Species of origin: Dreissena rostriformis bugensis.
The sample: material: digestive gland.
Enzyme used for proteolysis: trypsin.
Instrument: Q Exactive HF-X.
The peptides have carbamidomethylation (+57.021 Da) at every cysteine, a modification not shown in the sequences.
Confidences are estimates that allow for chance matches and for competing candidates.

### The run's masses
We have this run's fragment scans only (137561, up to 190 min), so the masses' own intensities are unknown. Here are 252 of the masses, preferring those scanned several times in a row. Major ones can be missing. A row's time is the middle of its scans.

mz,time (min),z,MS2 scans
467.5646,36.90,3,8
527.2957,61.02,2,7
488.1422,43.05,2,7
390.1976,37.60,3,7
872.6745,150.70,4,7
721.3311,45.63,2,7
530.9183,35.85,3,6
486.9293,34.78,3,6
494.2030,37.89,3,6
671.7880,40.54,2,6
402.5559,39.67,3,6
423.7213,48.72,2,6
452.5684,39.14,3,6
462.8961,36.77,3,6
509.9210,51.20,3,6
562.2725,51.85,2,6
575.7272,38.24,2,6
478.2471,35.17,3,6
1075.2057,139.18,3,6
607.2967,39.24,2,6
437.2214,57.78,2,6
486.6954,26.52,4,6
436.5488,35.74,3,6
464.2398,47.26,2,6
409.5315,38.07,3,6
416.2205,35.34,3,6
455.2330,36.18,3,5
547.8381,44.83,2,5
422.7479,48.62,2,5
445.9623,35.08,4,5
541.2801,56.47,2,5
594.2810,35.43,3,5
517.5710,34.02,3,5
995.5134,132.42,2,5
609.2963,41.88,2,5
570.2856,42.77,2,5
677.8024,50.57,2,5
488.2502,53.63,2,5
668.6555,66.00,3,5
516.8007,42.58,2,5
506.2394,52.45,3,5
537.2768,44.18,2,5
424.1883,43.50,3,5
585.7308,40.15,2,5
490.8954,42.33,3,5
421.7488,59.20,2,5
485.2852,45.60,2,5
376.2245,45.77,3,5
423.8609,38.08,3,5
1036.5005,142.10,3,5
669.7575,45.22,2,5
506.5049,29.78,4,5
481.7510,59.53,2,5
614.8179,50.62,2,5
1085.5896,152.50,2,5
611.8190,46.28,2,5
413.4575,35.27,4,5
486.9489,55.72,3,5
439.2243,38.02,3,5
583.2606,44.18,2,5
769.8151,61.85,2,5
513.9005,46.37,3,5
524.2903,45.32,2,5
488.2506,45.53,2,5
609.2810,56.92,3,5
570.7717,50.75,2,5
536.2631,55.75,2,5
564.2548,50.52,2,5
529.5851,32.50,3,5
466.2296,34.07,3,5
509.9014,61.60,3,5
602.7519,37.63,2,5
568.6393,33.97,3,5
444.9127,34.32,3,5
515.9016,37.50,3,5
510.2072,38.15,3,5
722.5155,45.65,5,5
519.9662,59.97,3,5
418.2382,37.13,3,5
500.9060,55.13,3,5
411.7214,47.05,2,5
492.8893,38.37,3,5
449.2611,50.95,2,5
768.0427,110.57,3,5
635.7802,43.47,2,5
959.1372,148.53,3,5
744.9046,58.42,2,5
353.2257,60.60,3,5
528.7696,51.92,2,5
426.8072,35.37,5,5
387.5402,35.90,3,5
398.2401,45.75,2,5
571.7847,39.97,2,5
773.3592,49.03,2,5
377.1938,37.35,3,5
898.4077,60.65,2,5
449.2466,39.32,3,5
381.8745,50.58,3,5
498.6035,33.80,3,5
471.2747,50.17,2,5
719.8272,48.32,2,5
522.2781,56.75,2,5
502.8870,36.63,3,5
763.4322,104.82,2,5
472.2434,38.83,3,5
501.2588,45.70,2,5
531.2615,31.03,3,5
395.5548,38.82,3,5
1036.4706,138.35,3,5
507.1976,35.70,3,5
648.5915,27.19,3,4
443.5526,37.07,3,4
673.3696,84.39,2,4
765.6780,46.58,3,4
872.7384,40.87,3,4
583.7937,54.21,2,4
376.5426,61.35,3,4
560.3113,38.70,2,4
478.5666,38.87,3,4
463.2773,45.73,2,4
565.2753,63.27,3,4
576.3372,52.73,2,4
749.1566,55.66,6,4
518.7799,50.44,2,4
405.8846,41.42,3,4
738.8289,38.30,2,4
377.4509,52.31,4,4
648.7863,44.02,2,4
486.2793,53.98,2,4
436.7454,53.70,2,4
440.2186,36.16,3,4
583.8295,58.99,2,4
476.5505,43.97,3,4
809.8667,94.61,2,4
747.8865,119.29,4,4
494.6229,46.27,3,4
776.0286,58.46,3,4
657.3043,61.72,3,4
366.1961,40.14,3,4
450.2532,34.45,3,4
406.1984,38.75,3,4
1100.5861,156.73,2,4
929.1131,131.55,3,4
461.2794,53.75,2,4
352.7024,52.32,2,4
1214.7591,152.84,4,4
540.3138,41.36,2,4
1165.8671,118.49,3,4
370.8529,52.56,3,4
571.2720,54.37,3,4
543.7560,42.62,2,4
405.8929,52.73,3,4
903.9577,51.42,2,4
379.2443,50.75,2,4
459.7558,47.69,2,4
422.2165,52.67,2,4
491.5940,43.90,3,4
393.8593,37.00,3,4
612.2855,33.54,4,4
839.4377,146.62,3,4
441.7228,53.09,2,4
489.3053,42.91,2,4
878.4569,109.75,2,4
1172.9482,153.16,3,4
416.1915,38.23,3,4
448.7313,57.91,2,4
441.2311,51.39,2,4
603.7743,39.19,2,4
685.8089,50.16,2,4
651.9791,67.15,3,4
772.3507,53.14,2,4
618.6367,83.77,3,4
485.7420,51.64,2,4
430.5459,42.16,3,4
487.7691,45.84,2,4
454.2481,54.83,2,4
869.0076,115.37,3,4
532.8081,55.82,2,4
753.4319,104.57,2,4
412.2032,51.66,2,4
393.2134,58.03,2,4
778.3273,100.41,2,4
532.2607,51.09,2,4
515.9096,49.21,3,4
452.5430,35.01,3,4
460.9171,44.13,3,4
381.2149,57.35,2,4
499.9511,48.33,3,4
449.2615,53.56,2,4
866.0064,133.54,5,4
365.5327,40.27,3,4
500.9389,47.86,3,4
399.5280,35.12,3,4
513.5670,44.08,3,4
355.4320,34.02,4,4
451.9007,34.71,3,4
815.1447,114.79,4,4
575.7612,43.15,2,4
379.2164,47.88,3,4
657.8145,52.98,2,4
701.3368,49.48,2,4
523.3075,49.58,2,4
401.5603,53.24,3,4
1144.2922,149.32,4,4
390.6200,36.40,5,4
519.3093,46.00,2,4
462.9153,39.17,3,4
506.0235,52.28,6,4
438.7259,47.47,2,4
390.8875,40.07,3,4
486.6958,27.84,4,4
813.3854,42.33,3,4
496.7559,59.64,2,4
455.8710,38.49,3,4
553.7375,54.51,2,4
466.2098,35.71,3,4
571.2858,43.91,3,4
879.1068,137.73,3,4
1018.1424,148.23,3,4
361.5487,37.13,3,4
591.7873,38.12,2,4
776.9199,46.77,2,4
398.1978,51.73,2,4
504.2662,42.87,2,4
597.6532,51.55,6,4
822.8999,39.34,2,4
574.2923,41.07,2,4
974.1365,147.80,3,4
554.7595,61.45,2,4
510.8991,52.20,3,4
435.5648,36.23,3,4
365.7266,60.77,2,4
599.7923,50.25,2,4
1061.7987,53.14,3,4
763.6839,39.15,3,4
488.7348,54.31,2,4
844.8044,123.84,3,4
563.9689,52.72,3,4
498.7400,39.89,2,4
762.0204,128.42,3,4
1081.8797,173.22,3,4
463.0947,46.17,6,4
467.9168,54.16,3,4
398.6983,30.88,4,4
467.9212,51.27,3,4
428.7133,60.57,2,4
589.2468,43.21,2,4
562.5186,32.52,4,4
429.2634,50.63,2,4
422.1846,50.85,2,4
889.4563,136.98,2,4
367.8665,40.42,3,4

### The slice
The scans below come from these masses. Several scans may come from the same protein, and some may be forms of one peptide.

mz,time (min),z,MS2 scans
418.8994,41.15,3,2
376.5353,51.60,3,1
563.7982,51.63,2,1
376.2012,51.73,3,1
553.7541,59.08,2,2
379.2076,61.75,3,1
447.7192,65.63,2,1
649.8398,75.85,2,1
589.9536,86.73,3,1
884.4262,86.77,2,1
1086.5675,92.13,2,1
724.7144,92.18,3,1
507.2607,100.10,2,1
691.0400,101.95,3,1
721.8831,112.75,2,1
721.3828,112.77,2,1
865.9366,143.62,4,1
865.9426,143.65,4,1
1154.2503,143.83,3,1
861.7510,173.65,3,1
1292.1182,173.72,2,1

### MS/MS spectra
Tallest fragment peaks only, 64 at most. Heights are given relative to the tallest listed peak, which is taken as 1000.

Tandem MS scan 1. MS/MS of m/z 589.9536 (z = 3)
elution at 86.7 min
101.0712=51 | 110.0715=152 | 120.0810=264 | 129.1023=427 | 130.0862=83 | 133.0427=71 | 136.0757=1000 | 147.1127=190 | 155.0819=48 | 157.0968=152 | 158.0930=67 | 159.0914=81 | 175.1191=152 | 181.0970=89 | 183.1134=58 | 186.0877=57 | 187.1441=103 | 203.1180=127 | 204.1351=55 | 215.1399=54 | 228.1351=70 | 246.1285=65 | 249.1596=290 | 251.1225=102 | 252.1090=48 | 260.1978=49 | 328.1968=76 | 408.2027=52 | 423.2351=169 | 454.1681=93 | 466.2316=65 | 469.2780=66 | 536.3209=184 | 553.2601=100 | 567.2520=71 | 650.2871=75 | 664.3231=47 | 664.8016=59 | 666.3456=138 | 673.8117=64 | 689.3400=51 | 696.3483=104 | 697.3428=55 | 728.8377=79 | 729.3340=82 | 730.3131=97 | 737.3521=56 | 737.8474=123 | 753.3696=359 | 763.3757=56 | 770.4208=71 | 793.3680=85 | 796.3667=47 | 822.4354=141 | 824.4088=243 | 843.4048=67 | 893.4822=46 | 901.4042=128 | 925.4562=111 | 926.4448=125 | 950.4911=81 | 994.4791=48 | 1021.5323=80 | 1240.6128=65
Assignment: YLGGHSDLTAGCLTFR
Confidence: almost certain, 99%
Assignments:
  136.0757 imm(Y)
  753.3696 y6
  249.1596 a2
  120.0810 imm(F)
  824.4088 y7
  536.3209 y4
  423.2351 y3
  175.1191 y1
  110.0715 imm(H)
  203.1180 y3-H2O^2
  926.4448 b9-H2O
  737.8474 y14-NH3^2
  925.4562 y8
  696.3483 y5
  187.1441 internal-LT-CO
  730.3131 b7
  133.0427 imm(C(cam))
  843.4048 b8
  158.0930 y1-NH3
  1240.6128 y11
  737.3521 y14-H2O^2
  215.1399 internal-LT
  689.3400 y12^2
  252.1090 internal-GGH
Probable co-eluting peptide: GVAGAGVLSGFDK, 2+, precursor 589.32. Ions: y1 147.1127, b2 157.0968, b3 228.1351, y4 466.2316, y5 553.2601, y6 666.3456, y8 822.4354, y10 950.4911, y11 1021.5323

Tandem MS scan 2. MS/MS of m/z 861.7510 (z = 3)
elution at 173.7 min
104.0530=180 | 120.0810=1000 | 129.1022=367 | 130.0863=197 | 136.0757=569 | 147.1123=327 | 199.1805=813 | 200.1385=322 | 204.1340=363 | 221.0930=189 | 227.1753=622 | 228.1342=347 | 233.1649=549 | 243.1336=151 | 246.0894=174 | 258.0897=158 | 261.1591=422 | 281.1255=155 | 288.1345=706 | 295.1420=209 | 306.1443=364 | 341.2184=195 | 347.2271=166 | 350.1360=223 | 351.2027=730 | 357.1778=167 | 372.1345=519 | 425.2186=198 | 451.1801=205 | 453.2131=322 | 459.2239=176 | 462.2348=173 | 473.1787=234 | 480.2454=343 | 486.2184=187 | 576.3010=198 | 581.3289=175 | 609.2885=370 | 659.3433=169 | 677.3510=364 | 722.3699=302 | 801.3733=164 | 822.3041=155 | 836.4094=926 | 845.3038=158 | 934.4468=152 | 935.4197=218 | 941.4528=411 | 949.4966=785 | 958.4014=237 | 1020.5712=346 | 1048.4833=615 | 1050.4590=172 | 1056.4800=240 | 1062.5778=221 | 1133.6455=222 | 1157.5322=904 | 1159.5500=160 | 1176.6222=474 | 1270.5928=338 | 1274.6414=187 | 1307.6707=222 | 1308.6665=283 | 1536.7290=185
Assignment: LLYGETPCNPMMNLLNLEEFGK
Confidence: almost certain, 99%
Assignments:
  120.0810 imm(F)
  836.4094 y7
  199.1805 a2
  949.4966 y8
  351.2027 y3
  227.1753 b2
  1048.4833 b9
  136.0757 imm(Y)
  372.1345 internal-PCN
  1176.6222 y10
  609.2885 y5
  129.1022 y1-H2O
  677.3510 b6
  204.1340 y2
  228.1342 internal-NL
  480.2454 y4
  147.1123 y1
  200.1385 internal-NL-CO
  722.3699 y6
  1308.6665 y11 iso1
  473.1787 internal-TPCN
  350.1360 internal-YGE
  1307.6707 y11
  1062.5778 y9
  451.1801 internal-YGET
  576.3010 b5
  130.0863 y1-NH3
  341.2184 internal-NLL
  221.0930 internal-YG
  486.2184 internal-NLEE
  104.0530 imm(M)
  246.0894 internal-MN
  462.2348 y4-H2O
  659.3433 b6-H2O
  357.1778 internal-NLE
  258.0897 internal-PC
  243.1336 internal-LE

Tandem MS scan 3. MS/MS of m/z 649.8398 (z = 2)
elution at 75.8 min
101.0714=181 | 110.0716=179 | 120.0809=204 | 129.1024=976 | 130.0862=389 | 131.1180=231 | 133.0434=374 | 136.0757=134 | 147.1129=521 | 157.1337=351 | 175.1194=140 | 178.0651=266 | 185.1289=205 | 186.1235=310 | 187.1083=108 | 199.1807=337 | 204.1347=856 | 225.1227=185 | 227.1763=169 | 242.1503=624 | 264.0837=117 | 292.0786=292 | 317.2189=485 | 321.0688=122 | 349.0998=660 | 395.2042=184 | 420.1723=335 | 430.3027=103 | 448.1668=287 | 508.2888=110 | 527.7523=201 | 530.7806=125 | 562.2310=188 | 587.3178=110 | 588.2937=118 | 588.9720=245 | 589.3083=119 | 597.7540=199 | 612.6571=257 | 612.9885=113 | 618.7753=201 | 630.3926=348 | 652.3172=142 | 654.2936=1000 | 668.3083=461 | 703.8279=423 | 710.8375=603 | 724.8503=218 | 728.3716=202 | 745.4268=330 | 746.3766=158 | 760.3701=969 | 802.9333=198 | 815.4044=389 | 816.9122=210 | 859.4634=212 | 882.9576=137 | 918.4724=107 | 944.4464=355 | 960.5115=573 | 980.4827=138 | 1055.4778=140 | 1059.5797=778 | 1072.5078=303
Assignment: ILQESGYIYGR
Confidence: highly likely, 90%
Assignments:
  815.4044 y7
  944.4464 y8
  199.1807 a2
  1072.5078 y9
  728.3716 y6
  527.7523 y9-H2O^2
  395.2042 y3
  101.0714 imm(Q)
  227.1763 b2
  1055.4778 y9-NH3
  175.1194 y1
  136.0757 imm(Y)
  508.2888 y4

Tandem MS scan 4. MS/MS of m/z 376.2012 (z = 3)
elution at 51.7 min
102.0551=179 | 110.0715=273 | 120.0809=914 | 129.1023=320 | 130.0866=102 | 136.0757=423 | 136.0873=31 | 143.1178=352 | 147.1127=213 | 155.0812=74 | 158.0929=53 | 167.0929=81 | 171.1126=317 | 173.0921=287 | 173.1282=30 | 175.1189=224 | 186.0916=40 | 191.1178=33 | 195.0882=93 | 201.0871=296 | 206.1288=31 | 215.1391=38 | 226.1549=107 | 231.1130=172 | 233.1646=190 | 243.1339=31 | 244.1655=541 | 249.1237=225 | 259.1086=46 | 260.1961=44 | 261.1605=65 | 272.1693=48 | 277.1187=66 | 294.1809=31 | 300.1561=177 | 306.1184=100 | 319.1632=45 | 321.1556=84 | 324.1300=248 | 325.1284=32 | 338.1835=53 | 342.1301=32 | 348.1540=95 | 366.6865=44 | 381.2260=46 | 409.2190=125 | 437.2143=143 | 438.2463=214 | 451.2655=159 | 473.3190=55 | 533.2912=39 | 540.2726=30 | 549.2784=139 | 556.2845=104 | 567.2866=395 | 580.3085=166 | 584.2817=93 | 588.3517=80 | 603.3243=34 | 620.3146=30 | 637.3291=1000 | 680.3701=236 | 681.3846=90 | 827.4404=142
Assignment: VAEFLEGHPK
Confidence: almost certain, 99%
Assignments:
  120.0809 imm(F)
  244.1655 y2
  567.2866 y5
  143.1178 a2
  129.1023 y1-H2O
  171.1126 b2
  201.0871 internal-AE
  173.0921 internal-AE-CO
  110.0715 imm(H)
  324.1300 internal-EGH
  680.3701 y6
  249.1237 internal-EF-CO
  438.2463 y4
  147.1127 y1
  233.1646 internal-FL-CO
  102.0551 imm(E)
  300.1561 b3
  437.2143 internal-LEGH
  827.4404 y7
  549.2784 y5-H2O
  226.1549 y2-H2O
  130.0866 y1-NH3
  306.1184 internal-EGH-H2O
  348.1540 internal-AEF
  195.0882 internal-GH
  167.0929 internal-GH-CO
  277.1187 internal-EF
  261.1605 internal-FL
  381.2260 y3
  259.1086 internal-EF-H2O
  215.1391 internal-LE-CO
  191.1178 y3^2
  243.1339 internal-LE

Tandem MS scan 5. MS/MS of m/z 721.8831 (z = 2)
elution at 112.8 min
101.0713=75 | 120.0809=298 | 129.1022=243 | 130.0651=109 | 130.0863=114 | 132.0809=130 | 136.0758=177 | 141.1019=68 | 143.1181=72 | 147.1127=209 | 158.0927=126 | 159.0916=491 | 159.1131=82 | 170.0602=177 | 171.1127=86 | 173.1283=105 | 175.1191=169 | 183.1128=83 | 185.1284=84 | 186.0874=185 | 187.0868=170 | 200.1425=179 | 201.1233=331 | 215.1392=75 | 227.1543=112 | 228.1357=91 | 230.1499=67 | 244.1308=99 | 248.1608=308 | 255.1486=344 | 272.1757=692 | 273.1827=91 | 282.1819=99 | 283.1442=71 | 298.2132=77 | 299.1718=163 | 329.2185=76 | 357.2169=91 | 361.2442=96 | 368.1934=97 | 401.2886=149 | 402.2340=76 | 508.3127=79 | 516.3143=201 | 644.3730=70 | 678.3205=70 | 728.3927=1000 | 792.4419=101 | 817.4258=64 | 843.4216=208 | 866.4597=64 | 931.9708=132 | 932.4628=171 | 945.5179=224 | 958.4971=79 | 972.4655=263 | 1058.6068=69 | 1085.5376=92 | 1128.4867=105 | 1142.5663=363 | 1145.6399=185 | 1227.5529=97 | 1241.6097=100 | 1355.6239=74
Assignment: ISVGLEDPDDLIR with an M+1 precursor
Confidence: almost certain, 99%
Assignments:
  728.3927 y6
  1142.5663 y10
  201.1233 b2
  972.4655 y8
  843.4216 y7
  516.3143 y4
  175.1191 y1
  401.2886 y3
  158.0927 y1-NH3
  173.1283 a2
  282.1819 b3-H2O
  244.1308 internal-SVG
  1085.5376 y9
  357.2169 b4
  183.1128 b2-H2O
  329.2185 a4

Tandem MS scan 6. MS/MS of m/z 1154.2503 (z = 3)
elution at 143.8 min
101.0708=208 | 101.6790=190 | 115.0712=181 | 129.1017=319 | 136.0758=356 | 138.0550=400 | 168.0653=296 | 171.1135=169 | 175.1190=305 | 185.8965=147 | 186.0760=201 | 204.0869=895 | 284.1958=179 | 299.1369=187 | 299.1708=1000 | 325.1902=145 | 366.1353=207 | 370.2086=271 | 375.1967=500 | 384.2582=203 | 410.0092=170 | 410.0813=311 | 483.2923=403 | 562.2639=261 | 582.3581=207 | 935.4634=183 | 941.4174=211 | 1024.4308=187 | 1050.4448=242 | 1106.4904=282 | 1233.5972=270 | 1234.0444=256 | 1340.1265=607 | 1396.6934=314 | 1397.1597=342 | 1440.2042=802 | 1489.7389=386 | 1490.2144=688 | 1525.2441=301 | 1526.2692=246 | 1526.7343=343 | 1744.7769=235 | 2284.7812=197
Assignment: LGQLAVSLGGVETLLQHPATMTHGPMIMSDAER
Confidence: highly likely, 90%
Assignments:
  299.1708 b3
  1440.2042 y27^2
  1340.1265 y25^2
  375.1967 y3
  483.2923 b5
  1489.7389 y28^2
  1396.6934 y26^2
  175.1190 y1
  1525.2441 y29^2
  1106.4904 y10
  370.2086 internal-GQLA
  1233.5972 y22^2
  1744.7769 y16
  941.4174 y17^2
  101.0708 imm(Q)
  582.3581 b6
  284.1958 internal-LAV
  171.1135 b2

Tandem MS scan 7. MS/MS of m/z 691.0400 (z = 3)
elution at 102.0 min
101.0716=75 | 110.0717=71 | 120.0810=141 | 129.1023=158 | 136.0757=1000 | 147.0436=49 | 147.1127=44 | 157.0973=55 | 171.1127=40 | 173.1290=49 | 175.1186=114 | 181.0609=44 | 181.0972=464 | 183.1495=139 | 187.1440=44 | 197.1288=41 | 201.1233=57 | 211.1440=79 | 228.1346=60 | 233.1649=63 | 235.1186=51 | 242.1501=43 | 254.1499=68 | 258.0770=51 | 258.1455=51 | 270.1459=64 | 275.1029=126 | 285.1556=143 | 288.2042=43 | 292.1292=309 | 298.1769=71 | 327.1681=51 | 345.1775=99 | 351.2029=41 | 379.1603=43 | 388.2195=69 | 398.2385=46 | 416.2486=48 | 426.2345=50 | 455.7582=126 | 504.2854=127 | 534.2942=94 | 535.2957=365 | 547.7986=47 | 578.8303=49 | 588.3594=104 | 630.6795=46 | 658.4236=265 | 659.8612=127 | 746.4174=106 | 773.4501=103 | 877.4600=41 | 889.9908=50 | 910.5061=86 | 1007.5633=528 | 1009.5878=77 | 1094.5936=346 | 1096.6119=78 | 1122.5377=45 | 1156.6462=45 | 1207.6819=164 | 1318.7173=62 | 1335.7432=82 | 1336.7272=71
Assignment: YQSSLGVQLSPHDGSLLLR with an M+1 precursor
Confidence: almost certain, 99%
Assignments:
  136.0757 imm(Y)
  1007.5633 y9
  1094.5936 y10
  292.1292 b2
  658.4236 y6
  1207.6819 y11
  129.1023 internal-GV-CO
  285.1556 internal-GVQ
  659.8612 y12-NH3^2
  504.2854 y9^2
  275.1029 b2-NH3
  455.7582 y8^2
  175.1186 y1
  746.4174 y14^2
  773.4501 y7
  345.1775 internal-SSLG
  910.5061 y8
  1335.7432 y12
  101.0716 imm(Q)
  110.0717 imm(H)
  298.1769 internal-LSP
  1318.7173 y12-NH3
  228.1346 internal-VQ
  201.1233 internal-SL
  157.0973 internal-GV
  258.1455 internal-SLG
  235.1186 internal-PH
  889.9908 y17^2
  426.2345 internal-QLSP
  173.1290 internal-SL-CO
  547.7986 y10^2
  398.2385 internal-LGVQ
  288.2042 y2
  379.1603 b3
  242.1501 internal-QL
  171.1127 internal-LG

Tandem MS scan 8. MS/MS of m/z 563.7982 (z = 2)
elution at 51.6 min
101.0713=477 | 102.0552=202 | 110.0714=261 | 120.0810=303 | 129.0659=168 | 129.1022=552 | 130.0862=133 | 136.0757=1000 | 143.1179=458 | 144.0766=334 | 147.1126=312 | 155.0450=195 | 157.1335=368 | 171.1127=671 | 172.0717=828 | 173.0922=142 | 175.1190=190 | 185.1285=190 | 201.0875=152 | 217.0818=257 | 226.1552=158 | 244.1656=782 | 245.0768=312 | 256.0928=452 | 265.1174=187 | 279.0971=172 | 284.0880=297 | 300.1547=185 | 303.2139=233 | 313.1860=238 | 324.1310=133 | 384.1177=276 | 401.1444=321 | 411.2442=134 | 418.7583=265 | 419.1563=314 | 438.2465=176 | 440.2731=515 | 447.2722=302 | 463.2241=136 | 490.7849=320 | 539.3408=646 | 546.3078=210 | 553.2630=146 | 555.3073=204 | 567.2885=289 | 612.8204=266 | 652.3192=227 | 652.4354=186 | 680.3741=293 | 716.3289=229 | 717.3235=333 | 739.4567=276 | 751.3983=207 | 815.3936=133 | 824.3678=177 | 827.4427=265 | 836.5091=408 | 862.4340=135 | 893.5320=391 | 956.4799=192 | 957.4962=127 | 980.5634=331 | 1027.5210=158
The same neutral mass as scan 4, at another charge and at about the same time. Recurring here: scan 4's b2, b3, y1, y2, y4, y5, y6 and y7.
Assignment: VAEFLEGHPK
Confidence: almost certain, 99%
Assignments:
  244.1656 y2
  171.1127 b2
  129.1022 y1-H2O
  143.1179 a2
  147.1126 y1
  120.0810 imm(F)
  680.3741 y6
  567.2885 y5
  827.4427 y7
  110.0714 imm(H)
  102.0552 imm(E)
  956.4799 y8
  300.1547 b3
  438.2465 y4
  226.1552 y2-H2O
  1027.5210 y9
  324.1310 internal-EGH
  130.0862 y1-NH3

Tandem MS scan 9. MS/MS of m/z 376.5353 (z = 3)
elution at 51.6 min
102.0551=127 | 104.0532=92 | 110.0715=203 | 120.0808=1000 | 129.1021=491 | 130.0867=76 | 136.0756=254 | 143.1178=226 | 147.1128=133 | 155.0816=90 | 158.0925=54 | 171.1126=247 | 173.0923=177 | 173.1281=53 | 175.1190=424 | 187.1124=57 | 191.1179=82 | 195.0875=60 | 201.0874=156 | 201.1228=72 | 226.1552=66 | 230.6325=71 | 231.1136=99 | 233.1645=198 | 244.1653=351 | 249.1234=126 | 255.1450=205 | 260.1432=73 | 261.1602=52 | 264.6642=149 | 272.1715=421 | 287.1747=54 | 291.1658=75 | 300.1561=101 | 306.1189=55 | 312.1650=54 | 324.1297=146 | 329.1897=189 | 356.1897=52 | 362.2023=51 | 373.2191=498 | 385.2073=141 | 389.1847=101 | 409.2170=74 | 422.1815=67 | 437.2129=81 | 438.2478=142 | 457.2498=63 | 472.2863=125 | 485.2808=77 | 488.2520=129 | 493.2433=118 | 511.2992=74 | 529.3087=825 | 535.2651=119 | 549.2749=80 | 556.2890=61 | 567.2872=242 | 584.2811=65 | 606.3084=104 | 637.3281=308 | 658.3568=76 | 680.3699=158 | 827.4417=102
Assignment: VAEFLEGHPK with an M+1 precursor
Confidence: almost certain, 99%
Assignments:
  120.0808 imm(F)
  129.1021 y1-H2O
  244.1653 y2
  171.1126 b2
  567.2872 y5
  143.1178 a2
  110.0715 imm(H)
  680.3699 y6
  324.1297 internal-EGH
  438.2478 y4
  147.1128 y1
  102.0551 imm(E)
  827.4417 y7
  300.1561 b3
  191.1179 y3^2
  437.2129 internal-LEGH
  549.2749 y5-H2O
  130.0867 y1-NH3
  226.1552 y2-H2O
  306.1189 internal-EGH-H2O

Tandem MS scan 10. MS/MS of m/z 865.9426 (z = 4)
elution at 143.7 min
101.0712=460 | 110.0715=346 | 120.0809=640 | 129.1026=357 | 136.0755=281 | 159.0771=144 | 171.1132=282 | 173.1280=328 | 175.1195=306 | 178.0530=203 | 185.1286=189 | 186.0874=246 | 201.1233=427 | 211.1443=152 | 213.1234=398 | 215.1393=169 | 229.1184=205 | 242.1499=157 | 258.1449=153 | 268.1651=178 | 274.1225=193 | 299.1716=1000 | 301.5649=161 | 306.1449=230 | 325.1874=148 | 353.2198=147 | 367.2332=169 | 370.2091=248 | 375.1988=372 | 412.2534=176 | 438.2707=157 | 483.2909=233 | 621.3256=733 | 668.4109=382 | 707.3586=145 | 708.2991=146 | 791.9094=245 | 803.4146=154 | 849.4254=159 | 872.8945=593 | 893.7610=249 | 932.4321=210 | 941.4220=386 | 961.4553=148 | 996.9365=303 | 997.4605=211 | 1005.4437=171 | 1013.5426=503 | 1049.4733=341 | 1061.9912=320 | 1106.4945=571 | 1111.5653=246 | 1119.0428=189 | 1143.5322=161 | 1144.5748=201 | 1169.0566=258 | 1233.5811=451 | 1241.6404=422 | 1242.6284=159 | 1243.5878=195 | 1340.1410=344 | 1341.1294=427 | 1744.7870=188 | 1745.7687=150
Same neutral mass as scan 6, at another charge and at about the same time. Recurring here: that scan's b5, y1, y3, y10, y16, y17^2, y22^2 and y25^2.
Assignment: LGQLAVSLGGVETLLQHPATMTHGPMIMSDAER
Confidence: almost certain, 99%
Assignments:
  299.1716 b3
  872.8945 y16^2
  1106.4945 y10
  101.0712 imm(Q)
  1233.5811 y22^2
  941.4220 y17^2
  375.1988 y3
  110.0715 imm(H)
  1340.1410 y25^2
  1049.4733 y9
  1061.9912 y19^2
  175.1195 y1
  996.9365 y18-NH3^2
  171.1132 b2
  1169.0566 y21^2
  893.7610 y25^3
  370.2091 internal-GQLA
  483.2909 b5
  932.4321 y17-H2O^2
  1744.7870 y16
  412.2534 b4
  1005.4437 y18^2
  258.1449 internal-AVS
  708.2991 y6

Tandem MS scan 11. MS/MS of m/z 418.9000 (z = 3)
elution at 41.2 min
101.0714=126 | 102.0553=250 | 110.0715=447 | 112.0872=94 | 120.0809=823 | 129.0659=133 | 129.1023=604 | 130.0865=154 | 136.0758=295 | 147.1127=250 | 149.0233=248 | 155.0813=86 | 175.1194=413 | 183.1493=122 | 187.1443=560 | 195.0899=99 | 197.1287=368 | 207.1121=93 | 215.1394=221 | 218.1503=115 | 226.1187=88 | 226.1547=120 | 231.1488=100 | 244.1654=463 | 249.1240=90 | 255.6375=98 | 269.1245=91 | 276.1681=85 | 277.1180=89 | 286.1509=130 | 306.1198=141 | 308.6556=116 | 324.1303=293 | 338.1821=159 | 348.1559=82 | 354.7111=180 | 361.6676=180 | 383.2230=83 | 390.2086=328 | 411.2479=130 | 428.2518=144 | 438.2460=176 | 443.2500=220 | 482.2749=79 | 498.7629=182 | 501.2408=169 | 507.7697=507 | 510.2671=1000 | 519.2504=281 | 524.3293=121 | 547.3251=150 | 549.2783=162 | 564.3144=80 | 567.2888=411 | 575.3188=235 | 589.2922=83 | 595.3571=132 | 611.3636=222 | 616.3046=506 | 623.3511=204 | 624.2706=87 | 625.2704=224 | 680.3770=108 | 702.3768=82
Against scan 8, the neutral mass is about 128.10 Da heavier. Shared peaks include that scan's y1, y2, y4, y5 and y6. Shifted by that mass: that scan's b3 to 428.2518 (b4 here).
Assignment: KVAEFLEGHPK
Confidence: almost certain, 99%
Assignments:
  120.0809 imm(F)
  129.1023 y1-H2O
  244.1654 y2
  110.0715 imm(H)
  567.2888 y5
  324.1303 internal-EGH
  147.1127 y1
  102.0553 imm(E)
  575.3188 b5
  438.2460 y4
  549.2783 y5-H2O
  130.0865 y1-NH3
  547.3251 a5
  428.2518 b4
  306.1198 internal-EGH-H2O
  226.1547 y2-H2O
  680.3770 y6
  348.1559 internal-AEF

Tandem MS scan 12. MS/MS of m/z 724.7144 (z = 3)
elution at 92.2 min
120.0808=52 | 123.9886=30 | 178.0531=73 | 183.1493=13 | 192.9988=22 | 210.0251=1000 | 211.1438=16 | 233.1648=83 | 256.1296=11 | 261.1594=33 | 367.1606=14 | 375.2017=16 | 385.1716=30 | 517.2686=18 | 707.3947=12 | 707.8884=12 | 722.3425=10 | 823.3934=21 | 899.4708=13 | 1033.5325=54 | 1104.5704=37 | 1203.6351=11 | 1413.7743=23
Assignment: FINPGTEPLVAPITHSSTYK
Confidence: highly likely, 90%
Assignments:
  233.1648 a2
  1033.5325 y9
  120.0808 imm(F)
  1104.5704 y10
  261.1594 b2
  385.1716 internal-PGTE
  1413.7743 y13
  823.3934 y7
  517.2686 y9^2
  375.2017 b3
  899.4708 y17^2
  707.3947 y13^2
  1203.6351 y11
  256.1296 internal-PGT
  722.3425 y6

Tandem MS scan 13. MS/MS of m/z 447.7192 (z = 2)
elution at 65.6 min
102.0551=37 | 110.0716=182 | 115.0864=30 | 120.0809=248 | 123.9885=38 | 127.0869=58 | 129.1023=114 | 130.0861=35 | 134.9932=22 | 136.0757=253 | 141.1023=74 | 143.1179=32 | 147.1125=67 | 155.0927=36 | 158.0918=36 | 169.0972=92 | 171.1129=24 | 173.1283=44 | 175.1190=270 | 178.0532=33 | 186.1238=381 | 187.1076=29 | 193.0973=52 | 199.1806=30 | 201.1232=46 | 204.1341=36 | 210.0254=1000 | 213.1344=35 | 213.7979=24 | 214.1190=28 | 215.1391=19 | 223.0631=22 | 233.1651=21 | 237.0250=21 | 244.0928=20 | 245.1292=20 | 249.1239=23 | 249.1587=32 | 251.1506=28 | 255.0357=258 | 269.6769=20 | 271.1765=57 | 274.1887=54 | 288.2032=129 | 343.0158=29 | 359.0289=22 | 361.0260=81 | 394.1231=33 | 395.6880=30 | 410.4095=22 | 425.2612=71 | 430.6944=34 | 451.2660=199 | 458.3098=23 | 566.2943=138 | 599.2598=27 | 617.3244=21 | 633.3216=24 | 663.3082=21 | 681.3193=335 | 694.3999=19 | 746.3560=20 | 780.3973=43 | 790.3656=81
Assignment: NVDDYLR
Confidence: almost certain, 99%
Assignments:
  186.1238 a2
  681.3193 y5
  175.1190 y1
  136.0757 imm(Y)
  451.2660 y3
  566.2943 y4
  288.2032 y2
  271.1765 y2-NH3
  158.0918 y1-NH3
  394.1231 internal-DDY
  214.1190 b2
  663.3082 y5-H2O

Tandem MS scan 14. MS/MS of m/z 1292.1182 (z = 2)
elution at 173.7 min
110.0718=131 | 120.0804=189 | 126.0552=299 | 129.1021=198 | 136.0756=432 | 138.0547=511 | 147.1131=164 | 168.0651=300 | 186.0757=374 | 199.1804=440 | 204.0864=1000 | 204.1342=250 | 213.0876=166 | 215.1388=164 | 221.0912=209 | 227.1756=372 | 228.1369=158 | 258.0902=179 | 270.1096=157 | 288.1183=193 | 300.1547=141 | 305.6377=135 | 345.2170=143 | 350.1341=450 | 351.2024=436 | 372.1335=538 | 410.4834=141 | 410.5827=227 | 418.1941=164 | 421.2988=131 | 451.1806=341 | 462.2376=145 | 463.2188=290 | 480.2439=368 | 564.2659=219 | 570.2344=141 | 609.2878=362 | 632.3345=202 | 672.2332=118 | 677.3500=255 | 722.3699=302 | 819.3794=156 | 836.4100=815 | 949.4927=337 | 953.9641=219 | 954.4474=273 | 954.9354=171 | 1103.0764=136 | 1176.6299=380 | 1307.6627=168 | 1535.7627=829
Same neutral mass as scan 2, at another charge and at about the same time. The peaks in common include that scan's y3, y4, y5, y6, y7, y8, y10 and y11.
Assignment: LLYGETPCNPMMNLLNLEEFGK
Confidence: almost certain, 99%
Assignments:
  1535.7627 y13
  836.4100 y7
  372.1335 internal-PCN
  350.1341 internal-YGE
  199.1804 a2
  351.2024 y3
  136.0756 imm(Y)
  1176.6299 y10
  227.1756 b2
  480.2439 y4
  609.2878 y5
  451.1806 internal-YGET
  949.4927 y8
  722.3699 y6
  463.2188 y4-NH3
  677.3500 b6
  204.1342 y2
  221.0912 internal-YG
  129.1021 y1-H2O
  288.1183 internal-GET
  120.0804 imm(F)
  258.0902 internal-PC
  1307.6627 y11
  147.1131 y1
  270.1096 internal-GET-H2O
  819.3794 y7-NH3
  462.2376 y4-H2O

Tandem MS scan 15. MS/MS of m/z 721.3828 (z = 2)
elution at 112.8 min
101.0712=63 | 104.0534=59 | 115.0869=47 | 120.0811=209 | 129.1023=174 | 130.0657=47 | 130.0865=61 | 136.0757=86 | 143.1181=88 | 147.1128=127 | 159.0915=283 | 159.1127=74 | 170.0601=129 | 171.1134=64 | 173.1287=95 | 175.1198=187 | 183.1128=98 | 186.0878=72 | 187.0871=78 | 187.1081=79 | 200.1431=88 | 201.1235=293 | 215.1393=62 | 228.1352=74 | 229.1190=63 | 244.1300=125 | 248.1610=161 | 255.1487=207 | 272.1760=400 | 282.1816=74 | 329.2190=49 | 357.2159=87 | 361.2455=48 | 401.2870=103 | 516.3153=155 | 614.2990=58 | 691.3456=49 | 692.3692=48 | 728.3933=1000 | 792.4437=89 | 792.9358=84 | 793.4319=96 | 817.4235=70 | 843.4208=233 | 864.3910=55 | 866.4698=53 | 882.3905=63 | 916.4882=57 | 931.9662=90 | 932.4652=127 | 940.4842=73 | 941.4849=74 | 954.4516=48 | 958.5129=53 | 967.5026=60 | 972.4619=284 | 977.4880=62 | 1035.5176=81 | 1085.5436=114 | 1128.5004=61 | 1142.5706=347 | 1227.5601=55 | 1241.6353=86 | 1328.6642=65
Assignment: ISVGLEDPDDLIR
Confidence: almost certain, 99%
Assignments:
  728.3933 y6
  1142.5706 y10
  201.1235 b2
  972.4619 y8
  843.4208 y7
  175.1198 y1
  516.3153 y4
  244.1300 internal-SVG
  1085.5436 y9
  401.2870 y3
  183.1128 b2-H2O
  173.1287 a2
  143.1181 internal-GL-CO
  357.2159 b4
  1241.6353 y11
  187.1081 internal-SV
  159.1127 internal-SV-CO
  282.1816 b3-H2O
  1328.6642 y12
  171.1134 internal-GL
  229.1190 internal-DL
  329.2190 a4
  954.4516 y8-H2O

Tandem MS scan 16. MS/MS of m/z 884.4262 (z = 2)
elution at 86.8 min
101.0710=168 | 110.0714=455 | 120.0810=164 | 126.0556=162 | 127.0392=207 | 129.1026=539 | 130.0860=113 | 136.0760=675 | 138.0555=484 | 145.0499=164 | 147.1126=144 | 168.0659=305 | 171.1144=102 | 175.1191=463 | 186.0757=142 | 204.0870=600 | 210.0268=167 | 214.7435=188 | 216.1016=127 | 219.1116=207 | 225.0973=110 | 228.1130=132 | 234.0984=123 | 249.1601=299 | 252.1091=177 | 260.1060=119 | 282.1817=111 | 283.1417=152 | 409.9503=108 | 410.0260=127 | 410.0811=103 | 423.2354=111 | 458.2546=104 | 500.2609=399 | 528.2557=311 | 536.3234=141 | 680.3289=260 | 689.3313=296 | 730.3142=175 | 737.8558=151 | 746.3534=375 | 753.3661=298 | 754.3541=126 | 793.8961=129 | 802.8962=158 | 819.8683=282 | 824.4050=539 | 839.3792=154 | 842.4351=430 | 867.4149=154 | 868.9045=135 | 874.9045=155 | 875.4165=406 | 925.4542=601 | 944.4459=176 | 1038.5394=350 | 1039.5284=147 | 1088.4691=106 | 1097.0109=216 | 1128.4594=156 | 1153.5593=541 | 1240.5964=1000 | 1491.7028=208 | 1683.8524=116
The same neutral mass as scan 1, in a different charge state and at about the same time. Recurring here: scan 1's y1, y3, y4, y6, y7, y8, y11 and y12^2.
Assignment: YLGGHSDLTAGCLTFR
Confidence: almost certain, 99%
Assignments:
  1240.5964 y11
  136.0760 imm(Y)
  925.4542 y8
  1153.5593 y10
  824.4050 y7
  175.1191 y1
  110.0714 imm(H)
  875.4165 parent-H2O^2
  500.2609 a5
  746.3534 y14^2
  1038.5394 y9
  528.2557 b5
  249.1601 a2
  753.3661 y6
  689.3313 y12^2
  680.3289 y12-H2O^2
  1491.7028 y14
  252.1091 internal-GGH
  944.4459 b9
  730.3142 b7
  120.0810 imm(F)
  802.8962 y15^2
  536.3234 y4
  793.8961 y15-H2O^2
  423.2354 y3
  225.0973 internal-HS
  171.1144 internal-LG

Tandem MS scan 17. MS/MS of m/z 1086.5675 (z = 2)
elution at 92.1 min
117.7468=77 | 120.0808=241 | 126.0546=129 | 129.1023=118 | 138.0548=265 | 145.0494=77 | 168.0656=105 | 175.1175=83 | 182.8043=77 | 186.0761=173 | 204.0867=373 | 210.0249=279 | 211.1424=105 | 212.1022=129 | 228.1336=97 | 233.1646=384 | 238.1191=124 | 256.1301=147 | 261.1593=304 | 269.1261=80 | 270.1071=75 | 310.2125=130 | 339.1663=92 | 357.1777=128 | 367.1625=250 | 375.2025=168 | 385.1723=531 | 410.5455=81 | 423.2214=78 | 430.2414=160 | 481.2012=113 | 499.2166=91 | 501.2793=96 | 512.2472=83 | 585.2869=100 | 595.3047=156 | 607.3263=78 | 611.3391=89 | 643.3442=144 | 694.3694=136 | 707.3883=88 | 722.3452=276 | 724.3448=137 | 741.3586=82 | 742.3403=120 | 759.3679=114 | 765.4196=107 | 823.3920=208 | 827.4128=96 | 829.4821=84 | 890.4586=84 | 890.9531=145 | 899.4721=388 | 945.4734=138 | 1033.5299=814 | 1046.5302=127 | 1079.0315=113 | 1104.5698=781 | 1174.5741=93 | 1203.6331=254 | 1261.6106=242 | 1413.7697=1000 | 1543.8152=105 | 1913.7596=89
Same neutral mass as scan 12, at another charge and at about the same time. Shared peaks include scan 12's y6, y7, y9, y10, y11, y13, y13^2 and y17^2.
Assignment: FINPGTEPLVAPITHSSTYK
Confidence: highly likely, 90%
Assignments:
  1413.7697 y13
  1033.5299 y9
  1104.5698 y10
  385.1723 internal-PGTE
  899.4721 y17^2
  233.1646 a2
  261.1593 b2
  722.3452 y6
  1203.6331 y11
  120.0808 imm(F)
  823.3920 y7
  375.2025 b3
  595.3047 internal-PGTEPL
  256.1301 internal-PGT
  890.9531 y17-NH3^2
  310.2125 internal-PLV
  212.1022 internal-NP
  238.1191 internal-PGT-H2O
  742.3403 b7-NH3
  129.1023 y1-H2O
  759.3679 b7
  211.1424 internal-PL
  585.2869 y5
  228.1336 internal-IN
  707.3883 y13^2
  890.4586 y17-H2O^2
  512.2472 b5-NH3
  741.3586 b7-H2O
  269.1261 internal-NPG

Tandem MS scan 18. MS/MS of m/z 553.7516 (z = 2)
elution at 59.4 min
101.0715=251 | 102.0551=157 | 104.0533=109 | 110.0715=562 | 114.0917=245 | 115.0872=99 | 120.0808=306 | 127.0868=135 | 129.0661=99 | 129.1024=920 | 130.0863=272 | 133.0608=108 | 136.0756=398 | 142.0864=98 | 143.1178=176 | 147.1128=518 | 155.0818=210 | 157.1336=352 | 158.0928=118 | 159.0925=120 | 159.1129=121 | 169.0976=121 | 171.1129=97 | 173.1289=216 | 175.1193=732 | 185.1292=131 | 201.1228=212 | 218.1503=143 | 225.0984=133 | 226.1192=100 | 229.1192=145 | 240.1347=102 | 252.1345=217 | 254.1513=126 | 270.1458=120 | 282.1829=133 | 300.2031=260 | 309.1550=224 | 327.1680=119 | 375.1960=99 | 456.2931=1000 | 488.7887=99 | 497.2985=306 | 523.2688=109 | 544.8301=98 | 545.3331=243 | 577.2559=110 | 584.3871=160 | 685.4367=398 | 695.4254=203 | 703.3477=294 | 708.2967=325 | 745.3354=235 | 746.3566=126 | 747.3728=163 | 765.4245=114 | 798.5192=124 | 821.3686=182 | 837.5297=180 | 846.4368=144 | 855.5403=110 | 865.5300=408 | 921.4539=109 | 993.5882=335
Relative to scan 10, the neutral mass is about 2354.25 Da lighter. Shared peaks include scan 10's y1, y3 and y6.
Assignment: GPMIMSDAER
Confidence: highly likely, 90%
Assignments:
  175.1193 y1
  708.2967 y6
  155.0818 b2
  821.3686 y7
  102.0551 imm(E)
  127.0868 a2
  158.0928 y1-NH3
  577.2559 y5
  104.0533 imm(M)
  375.1960 y3

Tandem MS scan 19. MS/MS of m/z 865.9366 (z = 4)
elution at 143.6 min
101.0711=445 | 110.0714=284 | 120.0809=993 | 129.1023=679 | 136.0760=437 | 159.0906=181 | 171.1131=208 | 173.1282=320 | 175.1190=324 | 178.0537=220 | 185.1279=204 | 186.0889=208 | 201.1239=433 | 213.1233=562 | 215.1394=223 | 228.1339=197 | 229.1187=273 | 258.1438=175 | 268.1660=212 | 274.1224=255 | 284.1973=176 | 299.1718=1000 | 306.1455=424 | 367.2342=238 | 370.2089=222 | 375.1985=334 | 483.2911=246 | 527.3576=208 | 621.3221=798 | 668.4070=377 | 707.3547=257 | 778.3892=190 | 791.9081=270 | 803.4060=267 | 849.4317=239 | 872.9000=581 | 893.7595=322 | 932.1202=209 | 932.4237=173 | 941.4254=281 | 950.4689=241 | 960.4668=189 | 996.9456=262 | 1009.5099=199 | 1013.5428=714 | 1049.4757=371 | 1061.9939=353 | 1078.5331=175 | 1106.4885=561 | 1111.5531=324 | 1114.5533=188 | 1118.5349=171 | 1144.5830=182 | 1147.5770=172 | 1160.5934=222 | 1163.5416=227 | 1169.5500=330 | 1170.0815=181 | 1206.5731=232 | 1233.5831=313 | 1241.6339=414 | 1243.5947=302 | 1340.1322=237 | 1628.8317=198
Same neutral mass as scan 6, at another charge and at about the same time. Shared peaks include scan 6's b3, b5, y1, y3, y10, y17^2, y22^2 and y25^2.
Assignment: LGQLAVSLGGVETLLQHPATMTHGPMIMSDAER
Confidence: highly likely, 90%
Assignments:
  299.1718 b3
  872.9000 y16^2
  1106.4885 y10
  101.0711 imm(Q)
  1049.4757 y9
  1061.9939 y19^2
  375.1985 y3
  175.1190 y1
  893.7595 y25^3
  1233.5831 y22^2
  110.0714 imm(H)
  941.4254 y17^2
  996.9456 y18-NH3^2
  483.2911 b5
  1340.1322 y25^2
  370.2089 internal-GQLA
  171.1131 b2
  228.1339 internal-LGG
  960.4668 y27^3
  284.1973 internal-LAV
  258.1438 internal-AVS
  932.4237 y17-H2O^2
  1118.5349 y20^2
Probable co-eluting peptide: SAFAGFGGFKPTQTSTPLFTGGFFK, 3+, precursor 866.77. Ions: b3 306.1455, y7 803.4060, y9 1013.5428, y15 1628.8317

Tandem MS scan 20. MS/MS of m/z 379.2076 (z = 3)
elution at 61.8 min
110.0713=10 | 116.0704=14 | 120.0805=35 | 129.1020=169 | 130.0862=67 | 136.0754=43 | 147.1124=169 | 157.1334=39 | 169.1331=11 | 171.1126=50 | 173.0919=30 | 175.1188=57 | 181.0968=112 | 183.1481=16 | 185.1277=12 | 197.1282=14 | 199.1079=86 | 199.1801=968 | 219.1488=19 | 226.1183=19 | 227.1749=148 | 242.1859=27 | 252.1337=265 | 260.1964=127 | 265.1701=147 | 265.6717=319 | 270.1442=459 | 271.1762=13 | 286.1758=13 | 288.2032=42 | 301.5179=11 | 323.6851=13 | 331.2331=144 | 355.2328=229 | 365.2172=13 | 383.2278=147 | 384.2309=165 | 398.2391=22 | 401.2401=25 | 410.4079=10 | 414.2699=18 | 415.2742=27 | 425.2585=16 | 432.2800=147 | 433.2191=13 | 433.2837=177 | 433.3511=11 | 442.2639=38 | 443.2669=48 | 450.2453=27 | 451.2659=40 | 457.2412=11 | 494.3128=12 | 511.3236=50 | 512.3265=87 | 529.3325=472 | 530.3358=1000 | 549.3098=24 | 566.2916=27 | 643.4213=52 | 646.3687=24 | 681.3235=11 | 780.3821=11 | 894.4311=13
Against scan 13, this peptide measures about 241.18 Da heavier. The peaks in common include that scan's y1, y2, y3, y4 and y5.
Assignment: IKNVDDYLR
Confidence: highly likely, 90%
Assignments:
  175.1188 y1
  136.0754 imm(Y)
  288.2032 y2
  451.2659 y3
  242.1859 b2
  566.2916 y4
  219.1488 b4-H2O^2
  894.4311 y7
  271.1762 y2-NH3
  780.3821 y6
  681.3235 y5

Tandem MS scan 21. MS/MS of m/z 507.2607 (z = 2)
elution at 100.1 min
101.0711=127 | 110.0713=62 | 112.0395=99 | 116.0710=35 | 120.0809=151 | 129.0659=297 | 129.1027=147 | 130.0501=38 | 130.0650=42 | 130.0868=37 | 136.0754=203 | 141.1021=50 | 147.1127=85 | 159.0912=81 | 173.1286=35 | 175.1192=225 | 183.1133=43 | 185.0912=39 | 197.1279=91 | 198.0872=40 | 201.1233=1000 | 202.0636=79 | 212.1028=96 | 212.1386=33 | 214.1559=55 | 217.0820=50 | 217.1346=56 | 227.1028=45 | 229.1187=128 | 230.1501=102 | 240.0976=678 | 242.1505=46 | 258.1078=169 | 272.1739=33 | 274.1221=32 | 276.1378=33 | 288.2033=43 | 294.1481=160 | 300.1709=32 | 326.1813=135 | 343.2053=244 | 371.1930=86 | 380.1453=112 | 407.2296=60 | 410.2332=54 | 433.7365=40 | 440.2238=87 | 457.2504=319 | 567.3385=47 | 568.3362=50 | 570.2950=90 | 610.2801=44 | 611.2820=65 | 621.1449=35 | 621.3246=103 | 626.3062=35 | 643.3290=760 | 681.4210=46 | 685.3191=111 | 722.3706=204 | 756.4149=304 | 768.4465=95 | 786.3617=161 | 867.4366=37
Assignment: [Acetyl]-SQLWNPAR
Confidence: almost certain, 99%
Assignments:
  643.3290 y5
  240.0976 b2-H2O
  457.2504 y4
  756.4149 y6
  343.2053 y3
  175.1192 y1
  258.1078 b2
  326.1813 y3-NH3
  101.0711 imm(Q)
  440.2238 y4-NH3
  371.1930 b3
  159.0912 imm(W)
  130.0501 b1
  867.4366 y7-NH3
  626.3062 y5-NH3

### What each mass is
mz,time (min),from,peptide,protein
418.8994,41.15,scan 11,KVAEFLEGHPK,plant cystathionine gamma-synthase (A0A9D4K5P1)
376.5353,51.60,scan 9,VAEFLEGHPK with an M+1 precursor,plant cystathionine gamma-synthase (A0A9D4K5P1)
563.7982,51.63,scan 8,VAEFLEGHPK,plant cystathionine gamma-synthase (A0A9D4K5P1)
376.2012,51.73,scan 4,VAEFLEGHPK,plant cystathionine gamma-synthase (A0A9D4K5P1)
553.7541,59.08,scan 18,GPMIMSDAER,plant cystathionine gamma-synthase (A0A9D4K5P1)
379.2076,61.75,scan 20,IKNVDDYLR,plant cystathionine gamma-synthase (A0A9D4K5P1)
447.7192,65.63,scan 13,NVDDYLR,plant cystathionine gamma-synthase (A0A9D4K5P1)
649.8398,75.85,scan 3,ILQESGYIYGR,plant cystathionine gamma-synthase (A0A9D4K5P1)
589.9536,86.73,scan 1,YLGGHSDLTAGCLTFR,plant cystathionine gamma-synthase (A0A9D4K5P1)
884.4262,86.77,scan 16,YLGGHSDLTAGCLTFR,plant cystathionine gamma-synthase (A0A9D4K5P1)
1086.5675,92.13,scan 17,FINPGTEPLVAPITHSSTYK,plant cystathionine gamma-synthase (A0A9D4K5P1)
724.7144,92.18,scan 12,FINPGTEPLVAPITHSSTYK,plant cystathionine gamma-synthase (A0A9D4K5P1)
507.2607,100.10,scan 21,[Acetyl]-SQLWNPAR,plant cystathionine gamma-synthase (A0A9D4K5P1)
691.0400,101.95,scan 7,YQSSLGVQLSPHDGSLLLR with an M+1 precursor,plant cystathionine gamma-synthase (A0A9D4K5P1)
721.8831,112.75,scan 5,ISVGLEDPDDLIR with an M+1 precursor,plant cystathionine gamma-synthase (A0A9D4K5P1)
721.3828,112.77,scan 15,ISVGLEDPDDLIR,plant cystathionine gamma-synthase (A0A9D4K5P1)
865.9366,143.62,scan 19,LGQLAVSLGGVETLLQHPATMTHGPMIMSDAER,plant cystathionine gamma-synthase (A0A9D4K5P1)
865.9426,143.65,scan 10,LGQLAVSLGGVETLLQHPATMTHGPMIMSDAER,plant cystathionine gamma-synthase (A0A9D4K5P1)
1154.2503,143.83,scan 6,LGQLAVSLGGVETLLQHPATMTHGPMIMSDAER,plant cystathionine gamma-synthase (A0A9D4K5P1)
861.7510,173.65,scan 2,LLYGETPCNPMMNLLNLEEFGK,plant cystathionine gamma-synthase (A0A9D4K5P1)
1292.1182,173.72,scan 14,LLYGETPCNPMMNLLNLEEFGK,plant cystathionine gamma-synthase (A0A9D4K5P1)

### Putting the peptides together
- Scans 1, 2, 3, 4, 5, 6, 7, 8, 9, 10, 11, 12, 13, 14, 15, 16, 17, 18, 19, 20 and 21: 13 peptides of plant cystathionine gamma-synthase (DPMN_106854, A0A9D4K5P1, Dreissena polymorpha). These scans cover residues 2-9, 34-73, 166-187, 225-240, 251-269, 287-297, 347-379 and 391-403 of its 414 residues.